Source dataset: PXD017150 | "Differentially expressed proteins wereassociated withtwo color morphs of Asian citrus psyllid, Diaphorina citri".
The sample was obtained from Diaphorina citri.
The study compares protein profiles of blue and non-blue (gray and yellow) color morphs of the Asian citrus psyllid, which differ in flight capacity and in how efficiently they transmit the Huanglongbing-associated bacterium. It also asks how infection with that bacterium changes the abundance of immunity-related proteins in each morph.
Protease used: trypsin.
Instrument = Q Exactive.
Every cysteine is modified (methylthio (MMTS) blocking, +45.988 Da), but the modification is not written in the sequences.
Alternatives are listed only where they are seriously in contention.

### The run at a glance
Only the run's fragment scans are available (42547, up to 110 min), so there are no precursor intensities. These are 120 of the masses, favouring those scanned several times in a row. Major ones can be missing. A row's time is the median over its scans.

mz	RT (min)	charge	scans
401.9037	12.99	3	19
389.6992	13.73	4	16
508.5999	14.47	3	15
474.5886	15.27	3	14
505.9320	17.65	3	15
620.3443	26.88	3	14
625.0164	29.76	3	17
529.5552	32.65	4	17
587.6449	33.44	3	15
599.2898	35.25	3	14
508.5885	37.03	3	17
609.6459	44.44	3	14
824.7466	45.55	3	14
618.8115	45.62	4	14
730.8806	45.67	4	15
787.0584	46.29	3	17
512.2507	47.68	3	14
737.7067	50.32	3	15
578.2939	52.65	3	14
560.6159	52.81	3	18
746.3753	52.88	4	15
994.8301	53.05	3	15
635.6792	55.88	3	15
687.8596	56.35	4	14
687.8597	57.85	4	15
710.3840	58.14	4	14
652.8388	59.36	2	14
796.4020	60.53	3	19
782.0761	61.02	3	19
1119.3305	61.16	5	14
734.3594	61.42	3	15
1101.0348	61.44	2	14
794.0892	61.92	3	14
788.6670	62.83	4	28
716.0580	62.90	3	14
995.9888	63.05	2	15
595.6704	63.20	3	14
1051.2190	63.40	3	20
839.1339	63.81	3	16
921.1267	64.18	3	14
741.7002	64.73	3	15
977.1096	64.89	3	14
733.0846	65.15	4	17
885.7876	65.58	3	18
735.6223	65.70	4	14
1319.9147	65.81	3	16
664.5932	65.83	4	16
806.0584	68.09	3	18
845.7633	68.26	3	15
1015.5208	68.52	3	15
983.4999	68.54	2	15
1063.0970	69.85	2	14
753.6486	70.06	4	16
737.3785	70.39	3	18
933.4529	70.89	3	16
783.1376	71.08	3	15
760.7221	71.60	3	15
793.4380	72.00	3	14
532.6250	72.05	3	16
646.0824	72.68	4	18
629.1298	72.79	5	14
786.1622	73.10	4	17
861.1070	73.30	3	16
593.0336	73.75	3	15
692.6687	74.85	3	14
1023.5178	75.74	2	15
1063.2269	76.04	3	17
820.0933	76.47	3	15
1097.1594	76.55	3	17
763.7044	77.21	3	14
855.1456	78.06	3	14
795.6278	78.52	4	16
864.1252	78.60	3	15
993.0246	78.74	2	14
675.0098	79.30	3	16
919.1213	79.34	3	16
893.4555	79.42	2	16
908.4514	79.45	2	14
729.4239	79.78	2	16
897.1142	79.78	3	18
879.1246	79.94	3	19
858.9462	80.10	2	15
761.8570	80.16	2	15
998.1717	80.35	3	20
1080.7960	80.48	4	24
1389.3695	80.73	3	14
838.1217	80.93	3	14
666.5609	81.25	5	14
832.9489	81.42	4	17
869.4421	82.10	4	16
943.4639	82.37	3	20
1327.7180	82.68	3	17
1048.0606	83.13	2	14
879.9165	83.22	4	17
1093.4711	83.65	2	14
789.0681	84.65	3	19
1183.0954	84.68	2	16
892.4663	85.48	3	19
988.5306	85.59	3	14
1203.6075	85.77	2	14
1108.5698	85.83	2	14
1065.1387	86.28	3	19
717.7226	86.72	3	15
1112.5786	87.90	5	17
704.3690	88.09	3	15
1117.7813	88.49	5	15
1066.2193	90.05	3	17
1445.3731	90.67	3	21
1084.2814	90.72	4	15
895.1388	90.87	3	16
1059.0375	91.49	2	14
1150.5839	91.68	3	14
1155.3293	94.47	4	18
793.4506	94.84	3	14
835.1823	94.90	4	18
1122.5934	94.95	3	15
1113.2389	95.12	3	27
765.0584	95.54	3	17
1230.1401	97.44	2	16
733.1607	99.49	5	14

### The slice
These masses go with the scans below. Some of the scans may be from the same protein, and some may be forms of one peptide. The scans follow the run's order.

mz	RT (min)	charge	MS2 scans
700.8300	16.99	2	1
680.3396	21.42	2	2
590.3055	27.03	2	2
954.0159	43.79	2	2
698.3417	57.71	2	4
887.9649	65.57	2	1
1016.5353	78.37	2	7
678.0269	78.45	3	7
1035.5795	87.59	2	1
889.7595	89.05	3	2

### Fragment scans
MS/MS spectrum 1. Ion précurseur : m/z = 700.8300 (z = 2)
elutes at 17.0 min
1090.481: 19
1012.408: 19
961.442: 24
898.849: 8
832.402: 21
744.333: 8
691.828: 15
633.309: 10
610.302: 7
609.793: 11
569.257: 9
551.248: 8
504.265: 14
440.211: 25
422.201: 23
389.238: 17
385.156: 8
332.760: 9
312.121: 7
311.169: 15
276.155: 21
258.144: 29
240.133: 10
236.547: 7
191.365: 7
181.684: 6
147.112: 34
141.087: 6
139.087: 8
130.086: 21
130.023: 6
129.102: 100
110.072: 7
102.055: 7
Top hit: (-17.03)-QAKEEAQEDIEK
Posterior probability: 0.99
Also possible: n/a
Source protein: V-type proton ATPase subunit G (LOC103515954, A0A1S3DCD9)
Fragment annotation: 102.055: E immonium | 129.102: y1-H2O | 130.086: y1-NH3 | 147.112: y1 | 258.144: y2-H2O | 276.155: y2 | 311.169: b3 | 389.238: y3 | 422.201: b4-H2O | 440.211: b4 | 504.265: y4 | 551.248: b5-H2O | 569.257: b5 | 609.793: y10 2+ | 633.309: y5 | 691.828: precursor-H2O 2+ | 744.333: y6-NH3 | 832.402: y7 | 961.442: y8 | 1012.408: b9 | 1090.481: y9

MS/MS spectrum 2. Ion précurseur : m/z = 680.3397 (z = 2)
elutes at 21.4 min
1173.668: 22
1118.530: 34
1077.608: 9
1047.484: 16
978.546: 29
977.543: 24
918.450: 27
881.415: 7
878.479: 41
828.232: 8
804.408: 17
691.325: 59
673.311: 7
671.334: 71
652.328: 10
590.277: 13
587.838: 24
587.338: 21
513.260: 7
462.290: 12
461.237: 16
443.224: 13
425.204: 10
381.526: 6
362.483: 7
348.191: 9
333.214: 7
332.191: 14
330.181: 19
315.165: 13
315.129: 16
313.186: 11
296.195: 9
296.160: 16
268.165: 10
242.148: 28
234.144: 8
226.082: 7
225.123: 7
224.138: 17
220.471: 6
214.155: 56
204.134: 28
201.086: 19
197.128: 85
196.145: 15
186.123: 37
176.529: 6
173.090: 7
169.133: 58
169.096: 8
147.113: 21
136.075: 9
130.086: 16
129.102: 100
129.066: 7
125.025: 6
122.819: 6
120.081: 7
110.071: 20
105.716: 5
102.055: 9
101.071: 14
Top hit: QLAENITEEQGK
Posterior probability: 0.99
Also possible: n/a
Source protein: Probable methylmalonate-semialdehyde/malonate-semialdehyde dehydrogenase [acylating], mitochondrial (LOC103509607, A0A3Q0ITV5)
Fragment annotation: 101.071: a1 | 102.055: E immonium | 129.102: y1-H2O | 130.086: y1-NH3 | 147.113: y1 | 173.090: int(AE-CO) | 186.123: y2-H2O | 201.086: int(AE) | 204.134: y2 | 214.155: a2 | 224.138: b2-H2O | 225.123: b2-NH3 | 242.148: b2 | 296.160: b3-NH3 | 313.186: b3 | 315.129: int(AEN) | 315.165: y3-NH3 | 332.191: y3 | 425.204: b4-NH3 | 443.224: y4-H2O | 461.237: y4 | 590.277: y5 | 652.328: b6-NH3 | 671.334: precursor-H2O 2+ | 673.311: y6-H2O | 691.325: y6 | 804.408: y7 | 918.450: y8 | 1047.484: y9 | 1118.530: y10

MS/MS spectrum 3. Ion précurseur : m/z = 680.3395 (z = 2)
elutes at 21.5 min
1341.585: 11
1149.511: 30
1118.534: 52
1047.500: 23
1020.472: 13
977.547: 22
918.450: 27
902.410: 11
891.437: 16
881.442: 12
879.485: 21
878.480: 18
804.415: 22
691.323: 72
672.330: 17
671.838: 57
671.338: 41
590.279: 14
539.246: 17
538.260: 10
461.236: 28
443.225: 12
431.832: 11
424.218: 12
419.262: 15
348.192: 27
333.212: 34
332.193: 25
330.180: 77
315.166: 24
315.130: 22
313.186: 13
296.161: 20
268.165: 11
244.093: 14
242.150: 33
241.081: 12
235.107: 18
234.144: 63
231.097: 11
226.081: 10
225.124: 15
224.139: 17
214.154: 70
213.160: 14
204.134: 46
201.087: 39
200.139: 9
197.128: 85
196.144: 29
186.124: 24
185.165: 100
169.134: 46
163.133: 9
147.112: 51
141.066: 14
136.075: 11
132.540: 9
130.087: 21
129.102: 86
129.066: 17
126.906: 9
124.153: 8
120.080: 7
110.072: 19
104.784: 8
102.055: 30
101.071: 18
Same precursor as scan 2 and at about the same time. The peaks in common include scan 2's y3, y4, y5, y6, y7, y8, y9 and y10.
Top hit: QLAENITEEQGK
Posterior probability: 0.99
Also possible: n/a
Source protein: Probable methylmalonate-semialdehyde/malonate-semialdehyde dehydrogenase [acylating], mitochondrial (LOC103509607, A0A3Q0ITV5)
Fragment annotation: 101.071: a1 | 102.055: E immonium | 129.102: y1-H2O | 130.087: y1-NH3 | 147.112: y1 | 186.124: y2-H2O | 201.087: int(AE) | 204.134: y2 | 214.154: a2 | 224.139: b2-H2O | 225.124: b2-NH3 | 226.081: int(EN-H2O) | 231.097: int(TE) | 242.150: b2 | 244.093: int(EN) | 296.161: b3-NH3 | 313.186: b3 | 315.130: int(AEN) | 315.166: y3-NH3 | 332.193: y3 | 424.218: b4-H2O | 443.225: y4-H2O | 461.236: y4 | 538.260: b5-H2O | 539.246: b5-NH3 | 590.279: y5 | 671.338: precursor-H2O 2+ | 671.838: precursor-NH3 2+ | 691.323: y6 | 804.415: y7 | 881.442: b8-H2O | 918.450: y8 | 1047.500: y9 | 1118.534: y10

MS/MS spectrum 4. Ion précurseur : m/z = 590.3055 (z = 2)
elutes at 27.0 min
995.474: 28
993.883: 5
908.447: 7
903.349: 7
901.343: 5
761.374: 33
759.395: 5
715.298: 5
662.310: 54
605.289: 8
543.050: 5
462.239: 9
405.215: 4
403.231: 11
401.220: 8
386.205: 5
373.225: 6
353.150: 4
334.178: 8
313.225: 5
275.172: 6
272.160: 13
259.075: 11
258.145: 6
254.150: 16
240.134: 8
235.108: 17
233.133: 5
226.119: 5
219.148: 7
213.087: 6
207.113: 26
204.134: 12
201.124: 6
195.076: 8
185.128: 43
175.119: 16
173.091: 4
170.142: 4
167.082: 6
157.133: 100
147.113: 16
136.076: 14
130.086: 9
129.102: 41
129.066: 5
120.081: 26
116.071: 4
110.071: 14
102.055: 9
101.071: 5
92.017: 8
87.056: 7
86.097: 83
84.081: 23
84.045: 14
Top hit: AISFVGSDQAGK
Posterior probability: 0.99
Also possible: n/a
Source protein: Probable methylmalonate-semialdehyde/malonate-semialdehyde dehydrogenase [acylating], mitochondrial (LOC103509607, A0A3Q0ITV5)
Fragment annotation: 84.045: Q-NH3 immonium | 84.081: K-NH3 immonium | 86.097: L/I immonium | 101.071: Q immonium | 120.081: F immonium | 129.066: int(AG) | 129.102: y1-H2O | 130.086: y1-NH3 | 147.113: y1 | 157.133: a2 | 185.128: b2 | 201.124: int(IS) | 204.134: y2 | 207.113: int(SF-CO) | 235.108: int(SF) | 254.150: b3-H2O | 258.145: y3-NH3 | 272.160: b3 | 275.172: y3 | 334.178: int(SFV) | 386.205: y4-NH3 | 401.220: b4-H2O | 403.231: y4 | 605.289: y6 | 662.310: y7 | 761.374: y8 | 908.447: y9 | 995.474: y10

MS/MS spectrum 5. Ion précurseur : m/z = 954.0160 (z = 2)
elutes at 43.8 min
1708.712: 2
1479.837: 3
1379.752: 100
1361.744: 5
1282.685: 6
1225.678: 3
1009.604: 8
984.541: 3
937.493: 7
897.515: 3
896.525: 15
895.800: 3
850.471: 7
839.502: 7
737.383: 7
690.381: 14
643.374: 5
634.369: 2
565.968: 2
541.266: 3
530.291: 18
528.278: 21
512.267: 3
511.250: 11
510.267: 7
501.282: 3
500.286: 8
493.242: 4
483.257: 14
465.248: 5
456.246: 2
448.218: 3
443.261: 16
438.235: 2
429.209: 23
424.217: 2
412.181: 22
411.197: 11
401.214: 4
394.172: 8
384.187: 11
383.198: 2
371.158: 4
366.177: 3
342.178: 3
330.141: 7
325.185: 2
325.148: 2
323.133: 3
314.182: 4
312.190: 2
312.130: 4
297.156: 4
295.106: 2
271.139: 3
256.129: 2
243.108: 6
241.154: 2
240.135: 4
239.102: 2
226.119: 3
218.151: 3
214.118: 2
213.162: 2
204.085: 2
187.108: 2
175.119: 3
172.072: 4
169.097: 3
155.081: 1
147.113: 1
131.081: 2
Top hit: VSAGNVPGTDLGPVISPQAK
Posterior probability: 0.99
Also possible: n/a
Source protein: Probable methylmalonate-semialdehyde/malonate-semialdehyde dehydrogenase [acylating], mitochondrial (LOC103509607, A0A3Q0ITV5)
Fragment annotation: 147.113: y1 | 155.081: int(PG) | 169.097: b2-H2O | 172.072: int(GN) | 187.108: b2 | 213.162: int(VI) | 214.118: int(NV) | 218.151: y2 | 226.119: int(PQ) | 240.135: b3-H2O | 243.108: int(AGN) | 256.129: int(PGT) | 271.139: int(GNV) | 297.156: b4-H2O | 330.141: int(SAGN) | 342.178: int(AGNV) | 371.158: int(PGTD) | 384.187: int(SPQA) | 401.214: a5 | 411.197: b5-H2O | 412.181: b5-NH3 | 429.209: b5 | 443.261: y4 | 500.286: a6 | 510.267: b6-H2O | 511.250: b6-NH3 | 528.278: b6 | 530.291: y5 | 541.266: int(PGTDLG) | 643.374: y6 | 690.381: y14 2+ | 839.502: y8 | 896.525: y9 | 1009.604: y10 | 1225.678: y12 | 1282.685: y13 | 1361.744: y14-H2O | 1379.752: y14

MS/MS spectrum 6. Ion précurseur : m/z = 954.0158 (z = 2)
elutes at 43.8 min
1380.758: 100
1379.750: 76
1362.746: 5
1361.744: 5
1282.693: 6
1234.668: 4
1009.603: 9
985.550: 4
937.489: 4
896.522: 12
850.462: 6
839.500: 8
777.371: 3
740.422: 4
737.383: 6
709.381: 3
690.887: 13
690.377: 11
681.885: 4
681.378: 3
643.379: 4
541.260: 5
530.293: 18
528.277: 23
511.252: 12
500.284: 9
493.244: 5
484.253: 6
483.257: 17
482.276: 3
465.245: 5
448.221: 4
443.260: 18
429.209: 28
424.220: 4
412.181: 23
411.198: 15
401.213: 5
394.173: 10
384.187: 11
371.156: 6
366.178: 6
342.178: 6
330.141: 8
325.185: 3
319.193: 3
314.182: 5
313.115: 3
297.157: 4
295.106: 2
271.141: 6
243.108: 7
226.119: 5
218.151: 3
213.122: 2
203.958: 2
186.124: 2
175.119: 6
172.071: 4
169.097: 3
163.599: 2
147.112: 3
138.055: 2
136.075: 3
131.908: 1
Same precursor as scan 5 and at about the same time. The peaks in common include scan 5's y5, y6, y8, y9, y10, y13, y14 and y14 2+.
Top hit: VSAGNVPGTDLGPVISPQAK
Posterior probability: 0.99
Also possible: n/a
Source protein: Probable methylmalonate-semialdehyde/malonate-semialdehyde dehydrogenase [acylating], mitochondrial (LOC103509607, A0A3Q0ITV5)
Fragment annotation: 147.112: y1 | 169.097: b2-H2O | 172.071: int(GN) | 218.151: y2 | 226.119: int(PQ) | 243.108: int(AGN) | 271.141: int(GNV) | 297.157: b4-H2O | 330.141: int(SAGN) | 342.178: int(AGNV) | 371.156: int(PGTD) | 384.187: int(SPQA) | 401.213: a5 | 411.198: b5-H2O | 412.181: b5-NH3 | 429.209: b5 | 443.260: y4 | 500.284: a6 | 511.252: b6-NH3 | 528.277: b6 | 530.293: y5 | 541.260: int(PGTDLG) | 643.379: y6 | 681.378: y14-H2O 2+ | 681.885: y14-H2O 2+ isotope | 690.377: y14 2+ | 839.500: y8 | 896.522: y9 | 1009.603: y10 | 1282.693: y13 | 1361.744: y14-H2O | 1362.746: y14-H2O isotope | 1379.750: y14 | 1380.758: y14 isotope

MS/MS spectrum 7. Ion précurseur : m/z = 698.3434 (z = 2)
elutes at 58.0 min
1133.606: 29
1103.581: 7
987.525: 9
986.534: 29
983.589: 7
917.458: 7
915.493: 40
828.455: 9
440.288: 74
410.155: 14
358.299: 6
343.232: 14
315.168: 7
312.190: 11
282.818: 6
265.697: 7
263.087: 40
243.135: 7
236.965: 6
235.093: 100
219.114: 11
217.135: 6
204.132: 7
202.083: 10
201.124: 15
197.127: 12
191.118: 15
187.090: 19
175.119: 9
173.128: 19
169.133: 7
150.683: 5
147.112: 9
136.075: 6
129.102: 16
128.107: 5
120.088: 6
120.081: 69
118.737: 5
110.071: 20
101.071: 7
Top hit: not identified

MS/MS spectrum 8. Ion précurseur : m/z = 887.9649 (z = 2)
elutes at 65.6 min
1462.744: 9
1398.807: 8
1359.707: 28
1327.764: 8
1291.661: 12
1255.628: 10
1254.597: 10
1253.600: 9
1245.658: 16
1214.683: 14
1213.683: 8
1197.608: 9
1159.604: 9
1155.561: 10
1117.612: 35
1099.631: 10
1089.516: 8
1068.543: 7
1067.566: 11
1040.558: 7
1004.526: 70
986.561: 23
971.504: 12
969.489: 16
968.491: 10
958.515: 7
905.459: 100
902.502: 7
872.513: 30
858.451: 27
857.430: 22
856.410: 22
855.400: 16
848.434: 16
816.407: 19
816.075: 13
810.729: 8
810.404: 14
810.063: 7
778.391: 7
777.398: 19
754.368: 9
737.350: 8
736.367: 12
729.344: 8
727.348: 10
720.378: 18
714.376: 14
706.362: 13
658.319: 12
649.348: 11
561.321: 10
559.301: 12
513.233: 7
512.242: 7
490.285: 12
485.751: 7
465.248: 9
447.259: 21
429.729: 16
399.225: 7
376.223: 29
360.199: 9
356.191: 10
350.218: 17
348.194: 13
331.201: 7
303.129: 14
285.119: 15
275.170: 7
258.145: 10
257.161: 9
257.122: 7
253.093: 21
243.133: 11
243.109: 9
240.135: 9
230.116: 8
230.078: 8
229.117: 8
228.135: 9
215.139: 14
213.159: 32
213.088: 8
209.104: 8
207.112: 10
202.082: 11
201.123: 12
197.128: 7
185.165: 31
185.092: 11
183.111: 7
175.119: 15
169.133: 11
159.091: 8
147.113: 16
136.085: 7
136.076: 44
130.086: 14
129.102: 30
Top hit: SNTLNQLVGAAFGAAGQR
Posterior probability: 0.99
Also possible: n/a
Source protein: Probable methylmalonate-semialdehyde/malonate-semialdehyde dehydrogenase [acylating], mitochondrial (LOC103509607, A0A3Q0ITV5)
Fragment annotation: 175.119: y1 | 202.082: b2 | 228.135: int(VGA) | 257.122: int(AGQ) | 285.119: b3-H2O | 303.129: b3 | 356.191: int(LNQ) | 360.199: y3 | 512.242: b5-H2O | 513.233: b5-NH3 | 559.301: y6 | 658.319: b6 | 706.362: y7 | 754.368: b7-NH3 | 777.398: y8 | 848.434: y9 | 905.459: y10 | 1004.526: y11 | 1117.612: y12 | 1245.658: y13 | 1359.707: y14

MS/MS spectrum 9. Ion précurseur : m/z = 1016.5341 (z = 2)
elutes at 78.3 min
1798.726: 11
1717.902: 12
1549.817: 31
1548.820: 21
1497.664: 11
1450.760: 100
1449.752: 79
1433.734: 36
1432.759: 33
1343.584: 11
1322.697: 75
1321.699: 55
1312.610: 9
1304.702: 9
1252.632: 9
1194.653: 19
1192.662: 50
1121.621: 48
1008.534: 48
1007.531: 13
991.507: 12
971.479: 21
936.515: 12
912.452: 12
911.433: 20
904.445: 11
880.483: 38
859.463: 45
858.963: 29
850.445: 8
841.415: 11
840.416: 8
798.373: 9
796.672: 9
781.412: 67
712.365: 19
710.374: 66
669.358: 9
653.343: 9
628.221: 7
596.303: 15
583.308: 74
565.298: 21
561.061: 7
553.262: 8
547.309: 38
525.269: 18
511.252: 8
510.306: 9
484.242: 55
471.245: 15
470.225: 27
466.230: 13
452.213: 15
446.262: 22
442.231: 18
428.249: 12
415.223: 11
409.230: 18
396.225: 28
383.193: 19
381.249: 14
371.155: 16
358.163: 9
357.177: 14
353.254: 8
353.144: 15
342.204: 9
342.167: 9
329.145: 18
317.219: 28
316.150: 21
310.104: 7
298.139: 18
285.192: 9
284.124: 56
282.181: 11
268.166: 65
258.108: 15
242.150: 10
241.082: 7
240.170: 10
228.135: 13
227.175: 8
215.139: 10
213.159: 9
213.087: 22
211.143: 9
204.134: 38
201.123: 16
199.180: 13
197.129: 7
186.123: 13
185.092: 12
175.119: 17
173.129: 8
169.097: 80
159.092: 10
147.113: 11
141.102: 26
Top hit: LSDPAVQEALQVAYTELGK
Posterior probability: 0.99
Also possible: n/a
Source protein: Uncharacterized protein LOC103508667 (LOC103508667, A0A1S3D051)
Fragment annotation: 141.102: int(PA-CO) | 147.113: y1 | 169.097: int(PA) | 173.129: a2 | 185.092: int(DP-CO) | 186.123: y2-H2O | 201.123: b2 | 204.134: y2 | 213.087: int(DP) | 228.135: int(VQ) | 242.150: int(LQ) | 258.108: int(QE) | 268.166: int(PAV) | 284.124: int(DPA) | 298.139: b3-H2O | 316.150: b3 | 317.219: y3 | 329.145: int(QEA) | 357.177: int(VQE) | 371.155: int(SDPA) | 383.193: int(DPAV) | 396.225: int(PAVQ) | 428.249: y4-H2O | 442.231: int(QEAL) | 446.262: y4 | 466.230: b5-H2O | 484.242: b5 | 525.269: int(PAVQE) | 547.309: y5 | 565.298: b6-H2O | 583.308: b6 | 596.303: int(PAVQEA) | 710.374: y6 | 781.412: y7 | 840.416: b8 | 850.445: y16-NH3 2+ | 858.963: y16 2+ | 859.463: y16 2+ isotope | 880.483: y8 | 911.433: b9 | 991.507: y9-NH3 | 1007.531: precursor-H2O 2+ | 1008.534: y9 | 1121.621: y10 | 1192.662: y11 | 1304.702: b13-H2O | 1321.699: y12 | 1322.697: b13 | 1449.752: y13 | 1450.760: y13 isotope | 1548.820: y14 | 1549.817: y14 isotope

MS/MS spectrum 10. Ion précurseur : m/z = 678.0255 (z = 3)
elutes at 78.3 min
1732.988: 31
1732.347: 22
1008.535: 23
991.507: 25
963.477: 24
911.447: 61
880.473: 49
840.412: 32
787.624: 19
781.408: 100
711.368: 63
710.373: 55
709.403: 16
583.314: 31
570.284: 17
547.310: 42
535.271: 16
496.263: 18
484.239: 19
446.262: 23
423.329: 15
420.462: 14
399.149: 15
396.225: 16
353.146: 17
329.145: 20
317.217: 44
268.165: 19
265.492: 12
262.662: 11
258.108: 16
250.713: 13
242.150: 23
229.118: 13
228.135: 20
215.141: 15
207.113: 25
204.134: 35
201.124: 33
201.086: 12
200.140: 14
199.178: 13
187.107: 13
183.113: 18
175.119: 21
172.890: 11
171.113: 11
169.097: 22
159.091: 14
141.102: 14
Same neutral mass as scan 9, at another charge and at about the same time. The peaks in common include scan 9's y2, y3, y4, y5, y6, y7, y8 and y9.
Top hit: LSDPAVQEALQVAYTELGK
Posterior probability: 0.99
Also possible: n/a
Source protein: Uncharacterized protein LOC103508667 (LOC103508667, A0A1S3D051)
Fragment annotation: 141.102: int(PA-CO) | 169.097: int(PA) | 171.113: int(AV) | 183.113: b2-H2O | 187.107: y2-NH3 | 200.140: int(VQ-CO) | 201.086: int(EA) | 201.124: b2 | 204.134: y2 | 228.135: int(VQ) | 242.150: int(LQ) | 258.108: int(QE) | 268.165: int(PAV) | 317.217: y3 | 329.145: int(QEA) | 396.225: int(PAVQ) | 446.262: y4 | 484.239: b5 | 496.263: y9-NH3 2+ | 547.310: y5 | 583.314: b6 | 710.373: y6 | 711.368: b7 | 781.408: y7 | 840.412: b8 | 880.473: y8 | 911.447: b9 | 991.507: y9-NH3 | 1008.535: y9

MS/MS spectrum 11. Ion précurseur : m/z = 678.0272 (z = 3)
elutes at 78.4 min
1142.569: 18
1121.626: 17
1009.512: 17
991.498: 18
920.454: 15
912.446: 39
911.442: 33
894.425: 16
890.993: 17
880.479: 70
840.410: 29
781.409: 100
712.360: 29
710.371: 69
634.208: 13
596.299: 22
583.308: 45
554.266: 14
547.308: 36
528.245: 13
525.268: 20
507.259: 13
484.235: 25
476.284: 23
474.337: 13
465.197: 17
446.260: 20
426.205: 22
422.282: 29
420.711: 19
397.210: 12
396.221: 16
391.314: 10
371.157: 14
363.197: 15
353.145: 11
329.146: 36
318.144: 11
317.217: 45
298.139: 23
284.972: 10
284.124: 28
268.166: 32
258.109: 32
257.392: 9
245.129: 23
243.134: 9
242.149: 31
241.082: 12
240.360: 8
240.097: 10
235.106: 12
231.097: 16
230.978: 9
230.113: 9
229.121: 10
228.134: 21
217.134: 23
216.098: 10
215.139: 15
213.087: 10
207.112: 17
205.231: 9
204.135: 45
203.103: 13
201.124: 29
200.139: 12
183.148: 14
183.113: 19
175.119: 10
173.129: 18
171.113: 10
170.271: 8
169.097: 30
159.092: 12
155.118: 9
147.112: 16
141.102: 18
Same precursor as scan 10 and at about the same time. Shared peaks include that scan's b9, y2, y3, y4, y5, y6, y7 and y8.
Top hit: LSDPAVQEALQVAYTELGK
Posterior probability: 0.99
Also possible: n/a
Source protein: Uncharacterized protein LOC103508667 (LOC103508667, A0A1S3D051)
Fragment annotation: 141.102: int(PA-CO) | 147.112: y1 | 169.097: int(PA) | 171.113: int(AV) | 173.129: a2 | 183.113: b2-H2O | 200.139: int(VQ-CO) | 201.124: b2 | 203.103: int(TE-CO) | 204.135: y2 | 207.112: int(AY-CO) | 213.087: int(DP) | 215.139: int(EL-CO) | 228.134: int(VQ) | 230.113: int(QE-CO) | 231.097: int(TE) | 235.106: int(AY) | 240.097: int(QE-H2O) | 242.149: int(LQ) | 243.134: int(EL) | 258.109: int(QE) | 268.166: int(PAV) | 284.124: int(DPA) | 298.139: b3-H2O | 317.217: y3 | 329.146: int(QEA) | 371.157: int(SDPA) | 396.221: int(PAVQ) | 446.260: y4 | 465.197: int(AYTE) | 484.235: b5 | 525.268: int(PAVQE) | 547.308: y5 | 583.308: b6 | 596.299: int(PAVQEA) | 710.371: y6 | 781.409: y7 | 840.410: b8 | 880.479: y8 | 894.425: b9-NH3 | 911.442: b9 | 991.498: y9-NH3 | 1121.626: y10

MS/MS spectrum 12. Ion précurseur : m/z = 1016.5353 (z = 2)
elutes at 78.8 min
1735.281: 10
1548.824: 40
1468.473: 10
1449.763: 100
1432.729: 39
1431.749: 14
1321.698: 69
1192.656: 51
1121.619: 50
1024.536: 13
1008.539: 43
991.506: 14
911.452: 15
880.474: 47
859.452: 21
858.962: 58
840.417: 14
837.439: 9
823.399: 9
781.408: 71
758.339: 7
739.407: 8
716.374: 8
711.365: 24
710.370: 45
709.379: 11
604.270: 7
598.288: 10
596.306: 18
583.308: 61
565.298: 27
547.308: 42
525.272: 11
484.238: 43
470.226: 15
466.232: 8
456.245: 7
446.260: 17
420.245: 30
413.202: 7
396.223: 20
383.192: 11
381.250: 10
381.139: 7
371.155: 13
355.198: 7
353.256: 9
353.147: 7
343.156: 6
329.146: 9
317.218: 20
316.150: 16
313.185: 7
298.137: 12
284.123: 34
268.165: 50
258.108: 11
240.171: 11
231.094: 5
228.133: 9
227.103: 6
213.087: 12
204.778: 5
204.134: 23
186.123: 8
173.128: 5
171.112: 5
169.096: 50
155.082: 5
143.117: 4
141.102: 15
The same neutral mass as scan 10, in a different charge state and at about the same time. Recurring here: that scan's y2, y3, y4, y5, y6, y7, y8 and y9.
Top hit: LSDPAVQEALQVAYTELGK
Posterior probability: 0.99
Also possible: n/a
Source protein: Uncharacterized protein LOC103508667 (LOC103508667, A0A1S3D051)
Fragment annotation: 141.102: int(PA-CO) | 143.117: int(AV-CO) | 169.096: int(PA) | 171.112: int(AV) | 173.128: a2 | 186.123: y2-H2O | 204.134: y2 | 213.087: int(DP) | 228.133: int(VQ) | 258.108: int(QE) | 268.165: int(PAV) | 284.123: int(DPA) | 298.137: b3-H2O | 313.185: int(ALQ) | 316.150: b3 | 317.218: y3 | 329.146: int(QEA) | 371.155: int(SDPA) | 383.192: int(DPAV) | 396.223: int(PAVQ) | 413.202: b4 | 446.260: y4 | 456.245: a5 | 466.232: b5-H2O | 484.238: b5 | 547.308: y5 | 565.298: b6-H2O | 583.308: b6 | 596.306: int(PAVQEA) | 710.370: y6 | 711.365: b7 | 716.374: y13-H2O 2+ | 781.408: y7 | 840.417: b8 | 858.962: y16 2+ | 880.474: y8 | 911.452: b9 | 991.506: y9-NH3 | 1008.539: y9 | 1024.536: b10 | 1121.619: y10 | 1192.656: y11 | 1321.698: y12 | 1431.749: y13-H2O | 1432.729: y13-NH3 | 1449.763: y13 | 1548.824: y14

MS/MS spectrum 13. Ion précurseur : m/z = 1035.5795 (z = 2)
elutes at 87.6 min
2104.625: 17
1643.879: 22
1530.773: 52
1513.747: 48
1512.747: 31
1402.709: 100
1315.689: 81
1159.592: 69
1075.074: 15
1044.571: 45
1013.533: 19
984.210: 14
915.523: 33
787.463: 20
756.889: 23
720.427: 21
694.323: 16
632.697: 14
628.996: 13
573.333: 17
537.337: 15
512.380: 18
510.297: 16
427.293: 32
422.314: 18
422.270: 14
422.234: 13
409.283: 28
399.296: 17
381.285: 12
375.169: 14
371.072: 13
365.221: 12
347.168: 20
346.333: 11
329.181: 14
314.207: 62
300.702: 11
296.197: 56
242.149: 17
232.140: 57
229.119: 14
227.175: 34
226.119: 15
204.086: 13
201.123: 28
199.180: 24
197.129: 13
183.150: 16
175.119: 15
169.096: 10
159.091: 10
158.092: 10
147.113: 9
Top hit: ILSLIQSGVDEGATLLLDGR
Posterior probability: 0.99
Also possible: n/a
Source protein: Probable methylmalonate-semialdehyde/malonate-semialdehyde dehydrogenase [acylating], mitochondrial (LOC103509607, A0A3Q0ITV5)
Fragment annotation: 158.092: y1-NH3 | 175.119: y1 | 199.180: a2 | 201.123: int(LS) | 227.175: b2 | 229.119: int(LD) | 232.140: y2 | 242.149: int(IQ) | 296.197: b3-H2O | 314.207: b3 | 329.181: int(IQS) | 347.168: y3 | 399.296: a4 | 409.283: b4-H2O | 427.293: b4 | 573.333: y5 | 756.889: y15-H2O 2+ | 787.463: y7 | 915.523: y9 | 1044.571: y10 | 1159.592: y11 | 1315.689: y13 | 1402.709: y14 | 1512.747: y15-H2O | 1513.747: y15-NH3 | 1530.773: y15 | 1643.879: y16

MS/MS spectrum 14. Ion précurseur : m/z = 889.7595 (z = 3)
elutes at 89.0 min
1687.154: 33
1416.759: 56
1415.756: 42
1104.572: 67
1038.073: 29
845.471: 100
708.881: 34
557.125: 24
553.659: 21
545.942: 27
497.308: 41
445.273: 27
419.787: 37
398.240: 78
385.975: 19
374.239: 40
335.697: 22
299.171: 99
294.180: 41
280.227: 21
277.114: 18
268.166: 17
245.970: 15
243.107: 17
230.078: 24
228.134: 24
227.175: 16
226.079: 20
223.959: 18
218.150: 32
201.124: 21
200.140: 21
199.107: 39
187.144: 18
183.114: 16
Top hit: GLQVVEQCCSIPTIMQGETLAGVAK
Posterior probability: 0.90
Also possible: n/a
Source protein: Probable methylmalonate-semialdehyde/malonate-semialdehyde dehydrogenase [acylating], mitochondrial (LOC103509607, A0A3Q0ITV5)
Fragment annotation: 199.107: int(PT) | 200.140: y2-H2O | 201.124: y2-NH3 | 218.150: y2 | 228.134: int(QV) | 299.171: b3 | 374.239: y4 | 398.240: b4 | 445.273: y5 | 497.308: b5 | 845.471: y9 | 1104.572: y11 | 1415.756: y14 | 1416.759: y14 isotope

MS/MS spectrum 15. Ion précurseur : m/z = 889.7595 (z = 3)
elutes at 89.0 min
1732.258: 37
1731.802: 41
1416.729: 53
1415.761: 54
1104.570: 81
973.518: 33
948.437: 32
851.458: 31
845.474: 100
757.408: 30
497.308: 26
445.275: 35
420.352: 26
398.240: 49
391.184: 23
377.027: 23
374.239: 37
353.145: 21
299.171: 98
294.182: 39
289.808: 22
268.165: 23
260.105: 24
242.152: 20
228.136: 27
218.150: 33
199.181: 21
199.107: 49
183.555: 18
Same precursor as scan 14 and at about the same time. Recurring here: scan 14's b4, b5, y2, y4, y5, y9, y11 and y14.
Top hit: GLQVVEQCCSIPTIMQGETLAGVAK
Posterior probability: 0.90
Also possible: n/a
Source protein: Probable methylmalonate-semialdehyde/malonate-semialdehyde dehydrogenase [acylating], mitochondrial (LOC103509607, A0A3Q0ITV5)
Fragment annotation: 199.107: int(PT) | 218.150: y2 | 228.136: int(QV) | 260.105: int(MQ) | 299.171: b3 | 374.239: y4 | 398.240: b4 | 445.275: y5 | 497.308: b5 | 845.474: y9 | 948.437: y18-H2O 2+ | 1104.570: y11 | 1415.761: y14

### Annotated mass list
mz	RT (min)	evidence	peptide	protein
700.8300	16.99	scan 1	(-17.03)-QAKEEAQEDIEK	V-type proton ATPase subunit G (A0A1S3DCD9)
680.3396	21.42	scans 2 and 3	QLAENITEEQGK	Probable methylmalonate-semialdehyde/malonate-semialdehyde dehydrogenase [acylating], mitochondrial (A0A3Q0ITV5)
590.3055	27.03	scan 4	AISFVGSDQAGK	Probable methylmalonate-semialdehyde/malonate-semialdehyde dehydrogenase [acylating], mitochondrial (A0A3Q0ITV5)
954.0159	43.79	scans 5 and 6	VSAGNVPGTDLGPVISPQAK	Probable methylmalonate-semialdehyde/malonate-semialdehyde dehydrogenase [acylating], mitochondrial (A0A3Q0ITV5)
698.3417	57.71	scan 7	unknown	-
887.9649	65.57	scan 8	SNTLNQLVGAAFGAAGQR	Probable methylmalonate-semialdehyde/malonate-semialdehyde dehydrogenase [acylating], mitochondrial (A0A3Q0ITV5)
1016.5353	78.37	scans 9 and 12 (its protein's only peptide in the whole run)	LSDPAVQEALQVAYTELGK	Uncharacterized protein LOC103508667 (A0A1S3D051) (rests on one peptide)
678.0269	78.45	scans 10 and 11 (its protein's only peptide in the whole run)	LSDPAVQEALQVAYTELGK	Uncharacterized protein LOC103508667 (A0A1S3D051) (rests on one peptide)
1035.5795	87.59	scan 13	ILSLIQSGVDEGATLLLDGR	Probable methylmalonate-semialdehyde/malonate-semialdehyde dehydrogenase [acylating], mitochondrial (A0A3Q0ITV5)
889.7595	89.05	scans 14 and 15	GLQVVEQCCSIPTIMQGETLAGVAK	Probable methylmalonate-semialdehyde/malonate-semialdehyde dehydrogenase [acylating], mitochondrial (A0A3Q0ITV5)

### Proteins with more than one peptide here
- Scans 2, 3, 4, 5, 6, 8, 13, 14 and 15: 6 peptides of Probable methylmalonate-semialdehyde/malonate-semialdehyde dehydrogenase [acylating], mitochondrial (LOC103509607, A0A3Q0ITV5). These scans cover residues 108-119, 131-155, 246-257, 289-306, 335-354 and 357-376 of its 387 residues.